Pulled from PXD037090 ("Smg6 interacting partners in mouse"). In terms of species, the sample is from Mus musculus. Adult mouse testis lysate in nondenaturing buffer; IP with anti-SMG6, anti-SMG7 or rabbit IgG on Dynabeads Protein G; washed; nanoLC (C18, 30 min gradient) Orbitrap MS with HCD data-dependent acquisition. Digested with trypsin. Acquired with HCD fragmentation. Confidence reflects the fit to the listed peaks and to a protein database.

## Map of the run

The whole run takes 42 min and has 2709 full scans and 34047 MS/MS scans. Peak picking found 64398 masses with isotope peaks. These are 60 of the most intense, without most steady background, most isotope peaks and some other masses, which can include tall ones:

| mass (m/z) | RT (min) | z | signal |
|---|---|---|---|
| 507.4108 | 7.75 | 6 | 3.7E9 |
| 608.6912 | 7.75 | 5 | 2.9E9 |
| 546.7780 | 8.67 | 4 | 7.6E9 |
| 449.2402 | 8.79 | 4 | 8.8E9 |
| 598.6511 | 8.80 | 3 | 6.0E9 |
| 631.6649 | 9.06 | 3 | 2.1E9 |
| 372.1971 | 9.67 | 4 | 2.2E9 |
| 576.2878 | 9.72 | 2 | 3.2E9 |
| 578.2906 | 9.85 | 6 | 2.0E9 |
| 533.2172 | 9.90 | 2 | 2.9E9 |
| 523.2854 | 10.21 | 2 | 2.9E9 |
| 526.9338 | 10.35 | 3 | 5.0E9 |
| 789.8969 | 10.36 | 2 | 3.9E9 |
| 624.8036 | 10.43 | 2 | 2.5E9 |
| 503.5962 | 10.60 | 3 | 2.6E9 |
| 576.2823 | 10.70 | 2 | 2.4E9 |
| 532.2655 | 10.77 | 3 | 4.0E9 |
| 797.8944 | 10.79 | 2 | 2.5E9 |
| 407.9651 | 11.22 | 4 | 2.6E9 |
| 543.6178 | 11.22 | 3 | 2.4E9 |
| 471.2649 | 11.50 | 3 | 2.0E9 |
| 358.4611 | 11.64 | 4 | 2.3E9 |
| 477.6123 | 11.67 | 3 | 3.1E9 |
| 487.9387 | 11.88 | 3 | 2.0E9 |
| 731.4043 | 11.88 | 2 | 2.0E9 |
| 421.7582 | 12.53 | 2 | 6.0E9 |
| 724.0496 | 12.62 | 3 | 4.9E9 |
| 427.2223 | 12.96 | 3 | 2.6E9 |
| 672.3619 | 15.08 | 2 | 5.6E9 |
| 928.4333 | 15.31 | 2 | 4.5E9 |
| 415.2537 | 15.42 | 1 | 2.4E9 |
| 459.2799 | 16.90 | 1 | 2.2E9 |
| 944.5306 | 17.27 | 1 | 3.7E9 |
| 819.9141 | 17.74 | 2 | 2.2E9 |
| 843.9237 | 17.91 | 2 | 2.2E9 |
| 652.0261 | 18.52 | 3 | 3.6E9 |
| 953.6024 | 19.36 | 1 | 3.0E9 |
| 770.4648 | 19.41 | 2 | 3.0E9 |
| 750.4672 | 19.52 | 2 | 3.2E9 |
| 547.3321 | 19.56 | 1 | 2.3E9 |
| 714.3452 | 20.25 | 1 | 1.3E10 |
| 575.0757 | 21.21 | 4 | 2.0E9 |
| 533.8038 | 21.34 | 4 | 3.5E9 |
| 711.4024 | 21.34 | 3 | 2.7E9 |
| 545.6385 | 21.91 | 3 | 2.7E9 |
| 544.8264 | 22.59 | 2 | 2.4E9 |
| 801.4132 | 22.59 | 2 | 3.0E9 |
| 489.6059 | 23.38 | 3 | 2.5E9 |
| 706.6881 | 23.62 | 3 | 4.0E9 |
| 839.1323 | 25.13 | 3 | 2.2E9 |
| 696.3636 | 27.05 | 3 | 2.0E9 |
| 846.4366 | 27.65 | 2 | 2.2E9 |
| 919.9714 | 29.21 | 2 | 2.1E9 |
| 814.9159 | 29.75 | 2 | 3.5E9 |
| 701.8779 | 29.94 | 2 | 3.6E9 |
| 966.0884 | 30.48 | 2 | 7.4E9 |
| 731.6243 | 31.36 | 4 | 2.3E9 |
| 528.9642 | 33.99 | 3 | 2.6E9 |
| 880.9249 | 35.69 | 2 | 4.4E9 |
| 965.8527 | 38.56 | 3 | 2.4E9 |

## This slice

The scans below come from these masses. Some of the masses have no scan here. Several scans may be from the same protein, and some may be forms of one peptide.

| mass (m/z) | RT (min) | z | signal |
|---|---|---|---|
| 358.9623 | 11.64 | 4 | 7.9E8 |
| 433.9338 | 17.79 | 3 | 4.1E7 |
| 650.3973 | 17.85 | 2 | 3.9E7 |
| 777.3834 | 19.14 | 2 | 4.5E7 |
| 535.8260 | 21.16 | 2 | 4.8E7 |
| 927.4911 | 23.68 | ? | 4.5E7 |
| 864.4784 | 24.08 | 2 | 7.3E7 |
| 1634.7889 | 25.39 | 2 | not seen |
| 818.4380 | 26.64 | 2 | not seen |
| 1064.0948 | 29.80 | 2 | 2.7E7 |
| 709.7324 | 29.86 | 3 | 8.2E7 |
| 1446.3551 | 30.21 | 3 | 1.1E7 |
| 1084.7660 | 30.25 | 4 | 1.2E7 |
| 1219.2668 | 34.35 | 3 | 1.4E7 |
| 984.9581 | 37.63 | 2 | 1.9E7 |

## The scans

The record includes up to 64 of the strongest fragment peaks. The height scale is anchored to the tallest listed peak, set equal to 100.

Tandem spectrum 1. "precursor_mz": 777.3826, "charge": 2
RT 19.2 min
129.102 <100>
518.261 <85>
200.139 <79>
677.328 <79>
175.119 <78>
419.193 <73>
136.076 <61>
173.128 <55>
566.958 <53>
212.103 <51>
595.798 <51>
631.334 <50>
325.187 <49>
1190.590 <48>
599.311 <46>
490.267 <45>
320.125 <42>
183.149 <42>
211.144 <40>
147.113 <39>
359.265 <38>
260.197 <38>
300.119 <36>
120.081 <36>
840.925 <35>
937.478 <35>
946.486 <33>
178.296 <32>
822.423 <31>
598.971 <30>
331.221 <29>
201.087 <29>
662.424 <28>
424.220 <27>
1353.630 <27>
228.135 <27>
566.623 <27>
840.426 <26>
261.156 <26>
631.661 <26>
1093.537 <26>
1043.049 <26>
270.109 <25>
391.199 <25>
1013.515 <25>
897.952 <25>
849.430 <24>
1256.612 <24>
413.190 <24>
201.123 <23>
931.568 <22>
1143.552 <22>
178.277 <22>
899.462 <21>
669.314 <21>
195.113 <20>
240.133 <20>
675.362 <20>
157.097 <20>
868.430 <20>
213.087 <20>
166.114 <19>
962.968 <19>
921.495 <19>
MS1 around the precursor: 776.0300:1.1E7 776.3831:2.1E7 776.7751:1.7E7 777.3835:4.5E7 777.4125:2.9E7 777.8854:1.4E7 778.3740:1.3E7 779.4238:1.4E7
Proposed peptide: SLPNENFQSLYNK
Confidence: 0.99
Other contenders: none close
Source protein: RING finger protein 17 (Rnf17, Q99MV7)
Annotation:
129.102 → y1-H2O
677.328 → y11++
136.076 → Y immonium
173.128 → a2
147.113 → y1
120.081 → F immonium
424.220 → y3
1353.630 → y11
261.156 → y2
1013.515 → y8
201.123 → b2
899.462 → y7

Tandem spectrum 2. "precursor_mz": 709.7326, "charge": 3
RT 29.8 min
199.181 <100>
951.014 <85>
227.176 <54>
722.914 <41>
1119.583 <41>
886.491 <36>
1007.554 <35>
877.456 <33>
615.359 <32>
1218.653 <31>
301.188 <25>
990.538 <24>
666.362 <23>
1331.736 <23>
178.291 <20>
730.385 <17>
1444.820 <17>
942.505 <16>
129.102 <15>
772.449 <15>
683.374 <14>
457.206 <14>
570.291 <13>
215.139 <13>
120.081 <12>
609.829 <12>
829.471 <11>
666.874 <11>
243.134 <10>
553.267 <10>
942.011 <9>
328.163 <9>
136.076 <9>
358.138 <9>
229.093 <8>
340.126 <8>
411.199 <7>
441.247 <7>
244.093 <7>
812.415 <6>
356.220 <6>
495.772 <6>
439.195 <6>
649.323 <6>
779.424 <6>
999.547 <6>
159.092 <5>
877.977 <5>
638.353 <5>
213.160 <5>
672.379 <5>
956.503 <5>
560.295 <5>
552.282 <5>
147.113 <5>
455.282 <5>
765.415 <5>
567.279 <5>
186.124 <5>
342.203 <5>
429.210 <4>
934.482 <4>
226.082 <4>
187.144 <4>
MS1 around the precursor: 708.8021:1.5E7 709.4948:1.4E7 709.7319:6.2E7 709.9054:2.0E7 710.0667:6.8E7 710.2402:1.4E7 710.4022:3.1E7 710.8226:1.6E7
Proposed peptide: ILENNVLLVELFDSRAPGK
Confidence: 0.99
Other contenders: none close
Source protein: RING finger protein 17 (Rnf17, Q99MV7)
Annotation:
199.181 → a2
951.014 → y17++
227.176 → b2
722.914 → y13++
1119.583 → y10
886.491 → y16++
1007.554 → y18++
877.456 → y8
615.359 → y6
1218.653 → y11
301.188 → y3
990.538 → y9
1331.736 → y12
730.385 → y7
1444.820 → y13
942.505 → y17-NH3++
129.102 → y1-H2O
772.449 → y14++
683.374 → b6
457.206 → ENNV internal
215.139 → LE-CO internal
120.081 → F immonium
609.829 → y11++
829.471 → y15++
243.134 → LE internal
942.011 → y17-H2O++
328.163 → NNV internal
358.138 → ENN internal
229.093 → NN internal
340.126 → ENN-H2O internal
441.247 → NNVL internal
244.093 → EN internal
356.220 → b3
495.772 → y9++
877.977 → y16-NH3++
213.160 → VL internal
560.295 → y10++
147.113 → y1
567.279 → b5-NH3
186.124 → y2-H2O
342.203 → LVE internal
226.082 → EN-H2O internal

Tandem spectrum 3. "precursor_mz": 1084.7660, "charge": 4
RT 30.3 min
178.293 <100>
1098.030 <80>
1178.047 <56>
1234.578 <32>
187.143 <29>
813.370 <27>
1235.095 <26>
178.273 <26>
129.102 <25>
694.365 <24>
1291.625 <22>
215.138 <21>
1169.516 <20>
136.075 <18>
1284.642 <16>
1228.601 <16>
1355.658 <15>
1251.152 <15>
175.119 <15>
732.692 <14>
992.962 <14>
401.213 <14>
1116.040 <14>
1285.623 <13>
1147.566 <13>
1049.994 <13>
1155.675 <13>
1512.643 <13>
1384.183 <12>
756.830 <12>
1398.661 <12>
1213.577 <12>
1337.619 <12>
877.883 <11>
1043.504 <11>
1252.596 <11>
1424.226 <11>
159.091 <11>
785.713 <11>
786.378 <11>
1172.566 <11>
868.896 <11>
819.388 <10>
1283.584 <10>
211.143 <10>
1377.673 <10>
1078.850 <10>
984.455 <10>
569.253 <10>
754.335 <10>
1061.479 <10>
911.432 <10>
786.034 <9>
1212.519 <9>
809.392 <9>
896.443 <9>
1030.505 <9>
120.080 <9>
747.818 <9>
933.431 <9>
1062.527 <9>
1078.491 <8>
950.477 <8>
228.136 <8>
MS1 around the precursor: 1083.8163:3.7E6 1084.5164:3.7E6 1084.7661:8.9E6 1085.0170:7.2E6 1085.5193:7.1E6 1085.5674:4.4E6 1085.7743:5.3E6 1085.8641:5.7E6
Proposed peptide: TIEEFYKGEDGENLEILC(+57.02)PLQNQAC(+57.02)VAKFEDGIWYR via the M+1 peak
Confidence: 0.90
Other contenders: none close
Source protein: RING finger protein 17 (Rnf17, Q99MV7)
Annotation:
1098.030 → y18++
1178.047 → y19++
1234.578 → y20++
187.143 → a2
813.370 → b14++
694.365 → y5
215.138 → b2
136.075 → Y immonium
1284.642 → y10
1355.658 → y22++
175.119 → y1
992.962 → y16++
1512.643 → b13
756.830 → b13++
1213.577 → y9
877.883 → b15++
159.091 → W immonium
785.713 → y19+++
868.896 → b15-H2O++
211.143 → PL internal
984.455 → y16-NH3++
1212.519 → b10
809.392 → y6
120.080 → F immonium
747.818 → b13-H2O++
950.477 → b8-H2O
228.136 → NL internal

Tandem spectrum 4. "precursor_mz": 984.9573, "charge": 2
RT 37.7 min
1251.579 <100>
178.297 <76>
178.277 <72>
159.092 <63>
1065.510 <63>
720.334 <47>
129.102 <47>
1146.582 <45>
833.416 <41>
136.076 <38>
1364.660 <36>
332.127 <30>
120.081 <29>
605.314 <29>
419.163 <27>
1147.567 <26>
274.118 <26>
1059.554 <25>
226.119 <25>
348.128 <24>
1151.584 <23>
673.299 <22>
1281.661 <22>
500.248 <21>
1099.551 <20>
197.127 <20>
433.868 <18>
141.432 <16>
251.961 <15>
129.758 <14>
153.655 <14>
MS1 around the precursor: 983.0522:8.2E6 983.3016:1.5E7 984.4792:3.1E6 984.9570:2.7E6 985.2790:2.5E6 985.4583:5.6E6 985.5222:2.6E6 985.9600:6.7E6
Proposed peptide: WSMEALWTMIDC(+57.02)LQGK
Confidence: 0.90
Other contenders: none close
Source protein: RING finger protein 17 (Rnf17, Q99MV7)
Annotation:
1251.579 → y10
159.092 → W immonium
1065.510 → y9
720.334 → y6
129.102 → y1-H2O
833.416 → y7
1364.660 → y11
332.127 → MEA internal
605.314 → y5
274.118 → b2
500.248 → EALW internal

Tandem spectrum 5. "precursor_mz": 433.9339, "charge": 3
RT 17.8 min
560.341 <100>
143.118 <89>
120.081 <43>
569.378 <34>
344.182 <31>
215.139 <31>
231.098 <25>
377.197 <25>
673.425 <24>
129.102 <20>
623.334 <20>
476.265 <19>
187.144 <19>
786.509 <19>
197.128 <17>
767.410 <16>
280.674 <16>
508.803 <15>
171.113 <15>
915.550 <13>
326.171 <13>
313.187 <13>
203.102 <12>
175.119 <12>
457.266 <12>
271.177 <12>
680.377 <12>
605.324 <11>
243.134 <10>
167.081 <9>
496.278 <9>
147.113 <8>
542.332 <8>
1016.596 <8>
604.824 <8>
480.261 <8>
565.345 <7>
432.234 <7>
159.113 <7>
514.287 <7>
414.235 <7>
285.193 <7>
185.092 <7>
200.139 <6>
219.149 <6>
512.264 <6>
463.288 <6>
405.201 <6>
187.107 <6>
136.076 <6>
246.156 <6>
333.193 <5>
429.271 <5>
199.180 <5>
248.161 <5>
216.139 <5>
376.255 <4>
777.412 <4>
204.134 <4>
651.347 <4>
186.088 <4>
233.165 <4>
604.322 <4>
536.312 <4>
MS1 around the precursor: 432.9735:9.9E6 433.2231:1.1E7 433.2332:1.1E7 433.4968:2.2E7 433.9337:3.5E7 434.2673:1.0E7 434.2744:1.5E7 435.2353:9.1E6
Proposed peptide: GIITEIIPSKTK
Confidence: 0.99
Other contenders: none close
Source protein: RING finger protein 17 (Rnf17, Q99MV7)
Annotation:
560.341 → y5
143.118 → a2
344.182 → ITE internal
673.425 → y6
129.102 → y1-H2O
786.509 → y7
280.674 → y5++
508.803 → y9++
171.113 → b2
915.550 → y8
326.171 → ITE-H2O internal
313.187 → PSK internal
457.266 → IITE internal
496.278 → b5-H2O
147.113 → y1
542.332 → y5-H2O
1016.596 → y9
565.345 → y10++
514.287 → b5
414.235 → PSKT internal
463.288 → y4
248.161 → y2
376.255 → y3

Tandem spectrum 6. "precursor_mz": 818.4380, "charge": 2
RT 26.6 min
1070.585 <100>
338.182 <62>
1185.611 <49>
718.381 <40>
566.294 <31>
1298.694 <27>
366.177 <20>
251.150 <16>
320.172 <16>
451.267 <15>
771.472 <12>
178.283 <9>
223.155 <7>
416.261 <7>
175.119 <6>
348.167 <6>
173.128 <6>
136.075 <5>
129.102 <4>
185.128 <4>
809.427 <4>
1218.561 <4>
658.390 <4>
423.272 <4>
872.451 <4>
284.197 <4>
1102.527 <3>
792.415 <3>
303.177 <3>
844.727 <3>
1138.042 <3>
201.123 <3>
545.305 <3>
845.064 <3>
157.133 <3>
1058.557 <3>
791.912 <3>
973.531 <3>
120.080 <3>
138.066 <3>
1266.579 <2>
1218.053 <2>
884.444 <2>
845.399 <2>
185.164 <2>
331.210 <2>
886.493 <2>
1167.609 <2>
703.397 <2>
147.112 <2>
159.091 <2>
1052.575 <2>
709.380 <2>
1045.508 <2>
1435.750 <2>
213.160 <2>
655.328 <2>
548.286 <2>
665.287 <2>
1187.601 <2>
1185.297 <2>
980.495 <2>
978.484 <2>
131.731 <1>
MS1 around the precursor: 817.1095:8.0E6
Proposed peptide: SLHLDPSDILELGAR
Confidence: 0.99
Other contenders: none close
Source protein: RING finger protein 17 (Rnf17, Q99MV7)
Annotation:
1070.585 → y10
338.182 → b3
1185.611 → y11
718.381 → y13++
566.294 → b5
1298.694 → y12
366.177 → HLD internal
251.150 → LH internal
320.172 → b3-H2O
451.267 → b4
771.472 → y7
223.155 → LH-CO internal
416.261 → y4
175.119 → y1
173.128 → a2
809.427 → prec-H2O++
658.390 → y6
423.272 → a4
303.177 → y3
201.123 → b2
545.305 → y5
973.531 → y9
886.493 → y8
1167.609 → y11-H2O
1052.575 → y10-H2O
709.380 → y13-H2O++
1435.750 → y13
655.328 → PSDILE internal
548.286 → b5-H2O
978.484 → b9

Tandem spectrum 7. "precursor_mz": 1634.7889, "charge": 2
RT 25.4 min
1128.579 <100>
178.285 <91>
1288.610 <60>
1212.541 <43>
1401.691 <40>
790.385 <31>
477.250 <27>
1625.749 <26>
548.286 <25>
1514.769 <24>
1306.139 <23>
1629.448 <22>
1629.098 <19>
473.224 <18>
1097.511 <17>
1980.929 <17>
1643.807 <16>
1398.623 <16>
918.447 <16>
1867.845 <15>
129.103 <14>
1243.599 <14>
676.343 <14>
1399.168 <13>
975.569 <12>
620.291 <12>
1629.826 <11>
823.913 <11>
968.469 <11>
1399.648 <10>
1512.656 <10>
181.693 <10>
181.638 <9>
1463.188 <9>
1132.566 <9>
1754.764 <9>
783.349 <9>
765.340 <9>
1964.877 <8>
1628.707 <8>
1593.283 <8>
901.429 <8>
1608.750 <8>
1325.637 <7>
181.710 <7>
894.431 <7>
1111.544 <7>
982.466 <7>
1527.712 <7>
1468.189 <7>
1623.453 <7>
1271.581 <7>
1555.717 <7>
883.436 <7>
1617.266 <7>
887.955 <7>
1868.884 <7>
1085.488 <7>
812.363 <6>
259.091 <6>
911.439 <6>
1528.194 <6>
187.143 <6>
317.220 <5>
Proposed peptide: TIEEFYKGEDGENLEILC(+57.02)PLQNQAC(+57.02)VAK
Confidence: 0.90
Other contenders: none close
Source protein: RING finger protein 17 (Rnf17, Q99MV7)
Annotation:
1128.579 → y10
1288.610 → y11
1212.541 → b10
1401.691 → y12
790.385 → y7
477.250 → y4
1625.749 → b14
548.286 → y5
1514.769 → y13
473.224 → b4
1097.511 → b9
1980.929 → b17
1643.807 → y14
1398.623 → b12
918.447 → y8
1867.845 → b16
129.103 → y1-H2O
1243.599 → y22++
676.343 → y6
620.291 → b5
968.469 → b8
1512.656 → b13
1463.188 → y25++
1754.764 → b15
783.349 → b6
765.340 → b6-H2O
901.429 → y8-NH3
894.431 → b7-NH3
1111.544 → y10-NH3
982.466 → b17-NH3++
1527.712 → y26++
1468.189 → b25-NH3++
1271.581 → y11-NH3
259.091 → EE internal
911.439 → b7
187.143 → a2
317.220 → y3

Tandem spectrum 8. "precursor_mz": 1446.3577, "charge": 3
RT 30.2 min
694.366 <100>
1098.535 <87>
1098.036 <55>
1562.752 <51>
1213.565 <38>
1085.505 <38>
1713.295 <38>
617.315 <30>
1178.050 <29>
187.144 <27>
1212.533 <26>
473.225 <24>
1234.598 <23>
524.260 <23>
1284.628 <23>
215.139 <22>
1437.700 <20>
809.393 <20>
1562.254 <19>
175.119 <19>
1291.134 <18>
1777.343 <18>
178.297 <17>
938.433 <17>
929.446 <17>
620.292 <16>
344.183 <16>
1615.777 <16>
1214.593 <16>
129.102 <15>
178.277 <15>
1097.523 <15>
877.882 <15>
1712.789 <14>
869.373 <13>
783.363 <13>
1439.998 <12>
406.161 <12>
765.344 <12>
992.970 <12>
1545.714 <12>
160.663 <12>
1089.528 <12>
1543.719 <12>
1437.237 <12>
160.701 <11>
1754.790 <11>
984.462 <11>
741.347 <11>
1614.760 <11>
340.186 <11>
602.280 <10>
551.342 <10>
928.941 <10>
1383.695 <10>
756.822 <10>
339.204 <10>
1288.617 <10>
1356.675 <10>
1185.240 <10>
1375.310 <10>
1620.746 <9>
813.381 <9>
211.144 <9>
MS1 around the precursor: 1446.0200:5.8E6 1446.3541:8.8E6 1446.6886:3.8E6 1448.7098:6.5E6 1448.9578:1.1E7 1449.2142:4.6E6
Proposed peptide: TIEEFYKGEDGENLEILC(+57.02)PLQNQAC(+57.02)VAKFEDGIWYR via the M+2 peak
Confidence: 0.99
Other contenders: none close
Source protein: RING finger protein 17 (Rnf17, Q99MV7)
Annotation:
694.366 → y5
1098.535 → y18++ iso1
1098.036 → y18++
1562.752 → y26++ iso1
1085.505 → y8
1713.295 → y29++ iso1
1178.050 → y19++
187.144 → a2
1212.533 → b10
473.225 → b4
1234.598 → y20++
524.260 → y3
1284.628 → y10
215.139 → b2
809.393 → y6
1562.254 → y26++
175.119 → y1
1291.134 → y21++
938.433 → y7
929.446 → y15++ iso1
620.292 → b5
344.183 → b3
1097.523 → b9
877.882 → b15++
1712.789 → y29++
869.373 → b15-NH3++
783.363 → b6
1439.998 → prec-NH3+++
406.161 → EEF internal
765.344 → b6-H2O
992.970 → y16++
1089.528 → y18-NH3++
1543.719 → y12
1754.790 → b15
984.462 → y16-NH3++
1614.760 → y13
602.280 → b5-H2O
928.941 → y15++
1383.695 → y11
756.822 → b13++
339.204 → PLQ internal
813.381 → b14++
211.144 → PL internal

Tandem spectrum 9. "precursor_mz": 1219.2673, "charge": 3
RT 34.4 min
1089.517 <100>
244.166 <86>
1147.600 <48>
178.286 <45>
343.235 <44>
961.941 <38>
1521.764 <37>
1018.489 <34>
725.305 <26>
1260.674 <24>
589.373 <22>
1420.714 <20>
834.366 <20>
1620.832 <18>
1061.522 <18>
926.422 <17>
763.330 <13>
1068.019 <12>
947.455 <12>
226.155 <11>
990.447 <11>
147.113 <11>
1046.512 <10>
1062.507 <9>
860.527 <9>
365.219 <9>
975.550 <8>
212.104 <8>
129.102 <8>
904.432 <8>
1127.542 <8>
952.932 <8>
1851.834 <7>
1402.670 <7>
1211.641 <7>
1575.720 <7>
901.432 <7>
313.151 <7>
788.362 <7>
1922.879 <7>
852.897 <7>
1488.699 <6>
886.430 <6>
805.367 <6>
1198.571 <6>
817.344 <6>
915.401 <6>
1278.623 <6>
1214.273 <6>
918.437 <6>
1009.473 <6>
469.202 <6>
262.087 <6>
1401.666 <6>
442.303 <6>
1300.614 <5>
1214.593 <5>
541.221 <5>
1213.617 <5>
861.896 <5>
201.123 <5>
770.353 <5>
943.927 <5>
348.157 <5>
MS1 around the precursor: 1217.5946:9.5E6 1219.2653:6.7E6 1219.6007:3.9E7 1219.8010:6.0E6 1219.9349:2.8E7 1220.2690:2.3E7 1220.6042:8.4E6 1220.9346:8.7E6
Proposed peptide: STGC(+57.02)YRPPAVPNTSSFEAIVTC(+57.02)IGDDGTIFVVPK
Confidence: 0.99
Other contenders: none close
Source protein: RING finger protein 17 (Rnf17, Q99MV7)
Annotation:
1089.517 → b10
244.166 → y2
1147.600 → y11
343.235 → y3
961.941 → b18++
1521.764 → y14
1018.489 → b19++
725.305 → b6
1260.674 → y12
589.373 → y5
1420.714 → y13
1620.832 → y15
1061.522 → a10
926.422 → b17++
1068.019 → b20++
226.155 → y2-H2O
990.447 → b9
147.113 → y1
860.527 → y8
365.219 → PPAV internal
975.550 → y9
212.104 → PN internal
129.102 → y1-H2O
952.932 → b18-H2O++
1851.834 → b17
1402.670 → b13 iso1
1575.720 → b15
313.151 → PNT internal
788.362 → b15++
1922.879 → b18
852.897 → b16-H2O++
1488.699 → b14
1198.571 → b22++
1009.473 → b19-H2O++
262.087 → TC(+57.02) internal
1401.666 → b13
442.303 → y4
1300.614 → b12
861.896 → b16++
201.123 → VT internal
348.157 → FEA internal

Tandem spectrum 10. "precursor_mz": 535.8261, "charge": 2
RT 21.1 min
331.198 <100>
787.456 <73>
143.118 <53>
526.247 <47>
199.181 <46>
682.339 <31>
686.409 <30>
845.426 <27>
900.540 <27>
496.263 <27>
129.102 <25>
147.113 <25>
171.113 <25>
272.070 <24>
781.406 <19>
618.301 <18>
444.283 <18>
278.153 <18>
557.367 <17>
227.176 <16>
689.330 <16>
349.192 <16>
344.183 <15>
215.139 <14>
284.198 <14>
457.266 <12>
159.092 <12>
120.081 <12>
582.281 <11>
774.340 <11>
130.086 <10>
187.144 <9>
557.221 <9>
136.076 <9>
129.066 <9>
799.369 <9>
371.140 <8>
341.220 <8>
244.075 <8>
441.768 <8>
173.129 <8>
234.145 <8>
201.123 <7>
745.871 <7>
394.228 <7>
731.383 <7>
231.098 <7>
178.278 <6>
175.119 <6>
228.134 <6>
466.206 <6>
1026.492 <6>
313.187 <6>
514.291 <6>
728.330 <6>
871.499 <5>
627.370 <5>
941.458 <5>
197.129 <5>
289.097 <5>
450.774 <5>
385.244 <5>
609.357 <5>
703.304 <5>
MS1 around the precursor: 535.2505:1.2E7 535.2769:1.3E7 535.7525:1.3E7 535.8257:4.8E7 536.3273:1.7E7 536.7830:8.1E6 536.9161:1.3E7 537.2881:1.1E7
Compared with scan 5, the neutral mass is about 229.14 Da lighter. The peaks in common include that scan's b2, b5 and y1. Moved by the same mass: scan 5's y4 to 234.145 (y2 here), y5 to 331.198 (y3 here), y6 to 444.283 (y4 here), y7 to 557.367 (y5 here), y8 to 686.409 (y6 here).
Proposed peptide: GIITEIIPSK
Confidence: 0.99
Other contenders: none close
Source protein: RING finger protein 17 (Rnf17, Q99MV7)
Annotation:
331.198 → y3
787.456 → y7
143.118 → a2
199.181 → II-CO internal
686.409 → y6
900.540 → y8
129.102 → y1-H2O
147.113 → y1
171.113 → b2
444.283 → y4
557.367 → y5
227.176 → II internal
344.183 → ITE internal
215.139 → IT internal
284.198 → b3
457.266 → IITE internal
130.086 → y1-NH3
187.144 → IT-CO internal
441.768 → y8-H2O++
234.145 → y2
394.228 → y7++
231.098 → TE internal
313.187 → y3-H2O
514.291 → b5
627.370 → b6
197.129 → IT-H2O internal
450.774 → y8++
385.244 → b4
609.357 → b6-H2O

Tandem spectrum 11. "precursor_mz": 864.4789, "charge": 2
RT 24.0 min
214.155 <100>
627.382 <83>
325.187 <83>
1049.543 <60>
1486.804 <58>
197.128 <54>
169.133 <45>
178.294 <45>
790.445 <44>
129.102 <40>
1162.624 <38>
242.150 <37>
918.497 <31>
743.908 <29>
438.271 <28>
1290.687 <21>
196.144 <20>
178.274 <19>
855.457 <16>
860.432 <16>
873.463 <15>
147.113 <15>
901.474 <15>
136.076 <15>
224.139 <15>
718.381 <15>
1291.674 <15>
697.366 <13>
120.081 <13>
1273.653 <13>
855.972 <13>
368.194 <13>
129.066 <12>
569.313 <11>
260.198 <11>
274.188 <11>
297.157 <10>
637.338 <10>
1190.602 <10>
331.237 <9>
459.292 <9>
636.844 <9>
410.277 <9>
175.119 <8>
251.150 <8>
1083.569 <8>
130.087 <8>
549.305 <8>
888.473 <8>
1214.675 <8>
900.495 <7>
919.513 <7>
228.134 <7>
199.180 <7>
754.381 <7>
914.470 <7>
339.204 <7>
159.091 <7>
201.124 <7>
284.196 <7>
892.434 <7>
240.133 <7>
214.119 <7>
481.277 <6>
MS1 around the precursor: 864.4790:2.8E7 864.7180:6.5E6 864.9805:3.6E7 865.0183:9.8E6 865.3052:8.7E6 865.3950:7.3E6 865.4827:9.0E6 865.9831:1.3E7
Proposed peptide: QIPVQLMQYPAQAIK
Confidence: 0.99
Other contenders: none close
Source protein: RING finger protein 17 (Rnf17, Q99MV7)
Annotation:
214.155 → a2
627.382 → y6
325.187 → PVQ internal
1049.543 → y9
1486.804 → y13
197.128 → PV internal
169.133 → PV-CO internal
790.445 → y7
129.102 → y1-H2O
1162.624 → y10
242.150 → b2
918.497 → y8
743.908 → y13++
438.271 → b4
1290.687 → y11
147.113 → y1
901.474 → y8-NH3
136.076 → Y immonium
224.139 → b2-H2O
697.366 → PVQLMQ internal
1273.653 → y11-NH3
855.972 → prec-NH3++
368.194 → PAQA internal
569.313 → PVQLM internal
260.198 → y2
297.157 → PAQ internal
637.338 → y11-NH3++
331.237 → y3
459.292 → y4
410.277 → a4
1083.569 → b9-H2O
130.087 → y1-NH3
549.305 → b5-NH3
228.134 → VQ internal
339.204 → b3
481.277 → PAQAI internal

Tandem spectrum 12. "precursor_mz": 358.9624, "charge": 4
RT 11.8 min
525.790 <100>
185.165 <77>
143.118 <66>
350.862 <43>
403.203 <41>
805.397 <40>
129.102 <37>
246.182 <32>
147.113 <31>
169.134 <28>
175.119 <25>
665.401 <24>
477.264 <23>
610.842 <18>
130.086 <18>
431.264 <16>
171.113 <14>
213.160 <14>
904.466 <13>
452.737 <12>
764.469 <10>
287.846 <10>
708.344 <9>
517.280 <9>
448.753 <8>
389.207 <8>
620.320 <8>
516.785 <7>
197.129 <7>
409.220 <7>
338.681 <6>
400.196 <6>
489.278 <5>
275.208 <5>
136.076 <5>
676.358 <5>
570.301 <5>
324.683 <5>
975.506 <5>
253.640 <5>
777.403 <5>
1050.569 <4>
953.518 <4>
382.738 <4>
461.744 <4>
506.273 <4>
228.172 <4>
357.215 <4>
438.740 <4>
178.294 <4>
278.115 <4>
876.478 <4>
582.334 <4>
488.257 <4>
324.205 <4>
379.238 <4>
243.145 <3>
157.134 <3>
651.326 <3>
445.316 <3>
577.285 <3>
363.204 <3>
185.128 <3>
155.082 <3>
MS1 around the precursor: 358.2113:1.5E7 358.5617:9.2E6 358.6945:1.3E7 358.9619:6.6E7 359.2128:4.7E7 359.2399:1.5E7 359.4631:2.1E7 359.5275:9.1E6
Proposed peptide: VIGLPGHREVEVK
Confidence: 0.99
Other contenders: none close
Source protein: RING finger protein 17 (Rnf17, Q99MV7)
Annotation:
525.790 → y9++
185.165 → a2
143.118 → IG-CO internal
350.862 → y9+++
129.102 → y1-H2O
246.182 → y2
147.113 → y1
477.264 → y8++
610.842 → y11++
130.086 → y1-NH3
171.113 → IG internal
213.160 → b2
517.280 → y9-NH3++
448.753 → y7++
516.785 → y9-H2O++
676.358 → PGHREV internal
1050.569 → y9
953.518 → y8
228.172 → y2-H2O
357.215 → y3-H2O
582.334 → y10++
577.285 → PGHRE internal
155.082 → PG internal

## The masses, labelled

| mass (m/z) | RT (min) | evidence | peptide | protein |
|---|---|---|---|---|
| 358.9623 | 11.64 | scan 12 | VIGLPGHREVEVK | Rnf17 |
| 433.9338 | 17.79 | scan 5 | GIITEIIPSKTK | Rnf17 |
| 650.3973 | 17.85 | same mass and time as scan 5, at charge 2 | GIITEIIPSKTK | Rnf17 |
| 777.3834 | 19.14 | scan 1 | SLPNENFQSLYNK | Rnf17 |
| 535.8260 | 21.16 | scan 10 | GIITEIIPSK | Rnf17 |
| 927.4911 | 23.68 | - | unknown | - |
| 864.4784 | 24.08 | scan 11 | QIPVQLMQYPAQAIK | Rnf17 |
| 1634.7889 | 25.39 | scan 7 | TIEEFYKGEDGENLEILC(+57.02)PLQNQAC(+57.02)VAK | Rnf17 |
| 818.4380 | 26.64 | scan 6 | SLHLDPSDILELGAR | Rnf17 |
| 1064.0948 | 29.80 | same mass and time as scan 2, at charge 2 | ILENNVLLVELFDSRAPGK | Rnf17 |
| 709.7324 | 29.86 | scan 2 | ILENNVLLVELFDSRAPGK | Rnf17 |
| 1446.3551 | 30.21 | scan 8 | TIEEFYKGEDGENLEILC(+57.02)PLQNQAC(+57.02)VAKFEDGIWYR via the M+2 peak | Rnf17 |
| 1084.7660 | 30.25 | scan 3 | TIEEFYKGEDGENLEILC(+57.02)PLQNQAC(+57.02)VAKFEDGIWYR via the M+1 peak | Rnf17 |
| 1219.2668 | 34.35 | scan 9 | STGC(+57.02)YRPPAVPNTSSFEAIVTC(+57.02)IGDDGTIFVVPK | Rnf17 |
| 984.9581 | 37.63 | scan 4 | WSMEALWTMIDC(+57.02)LQGK | Rnf17 |

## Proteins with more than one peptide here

- Scans 1, 2, 3, 4, 5, 6, 7, 8, 9, 10, 11 and 12: 11 peptides of RING finger protein 17 (Rnf17, Q99MV7). These scans cover residues 480-494, 508-519, 734-769, 772-784, 853-871, 927-939, 1186-1219, 1548-1562 and 1586-1601 of its 1640 residues.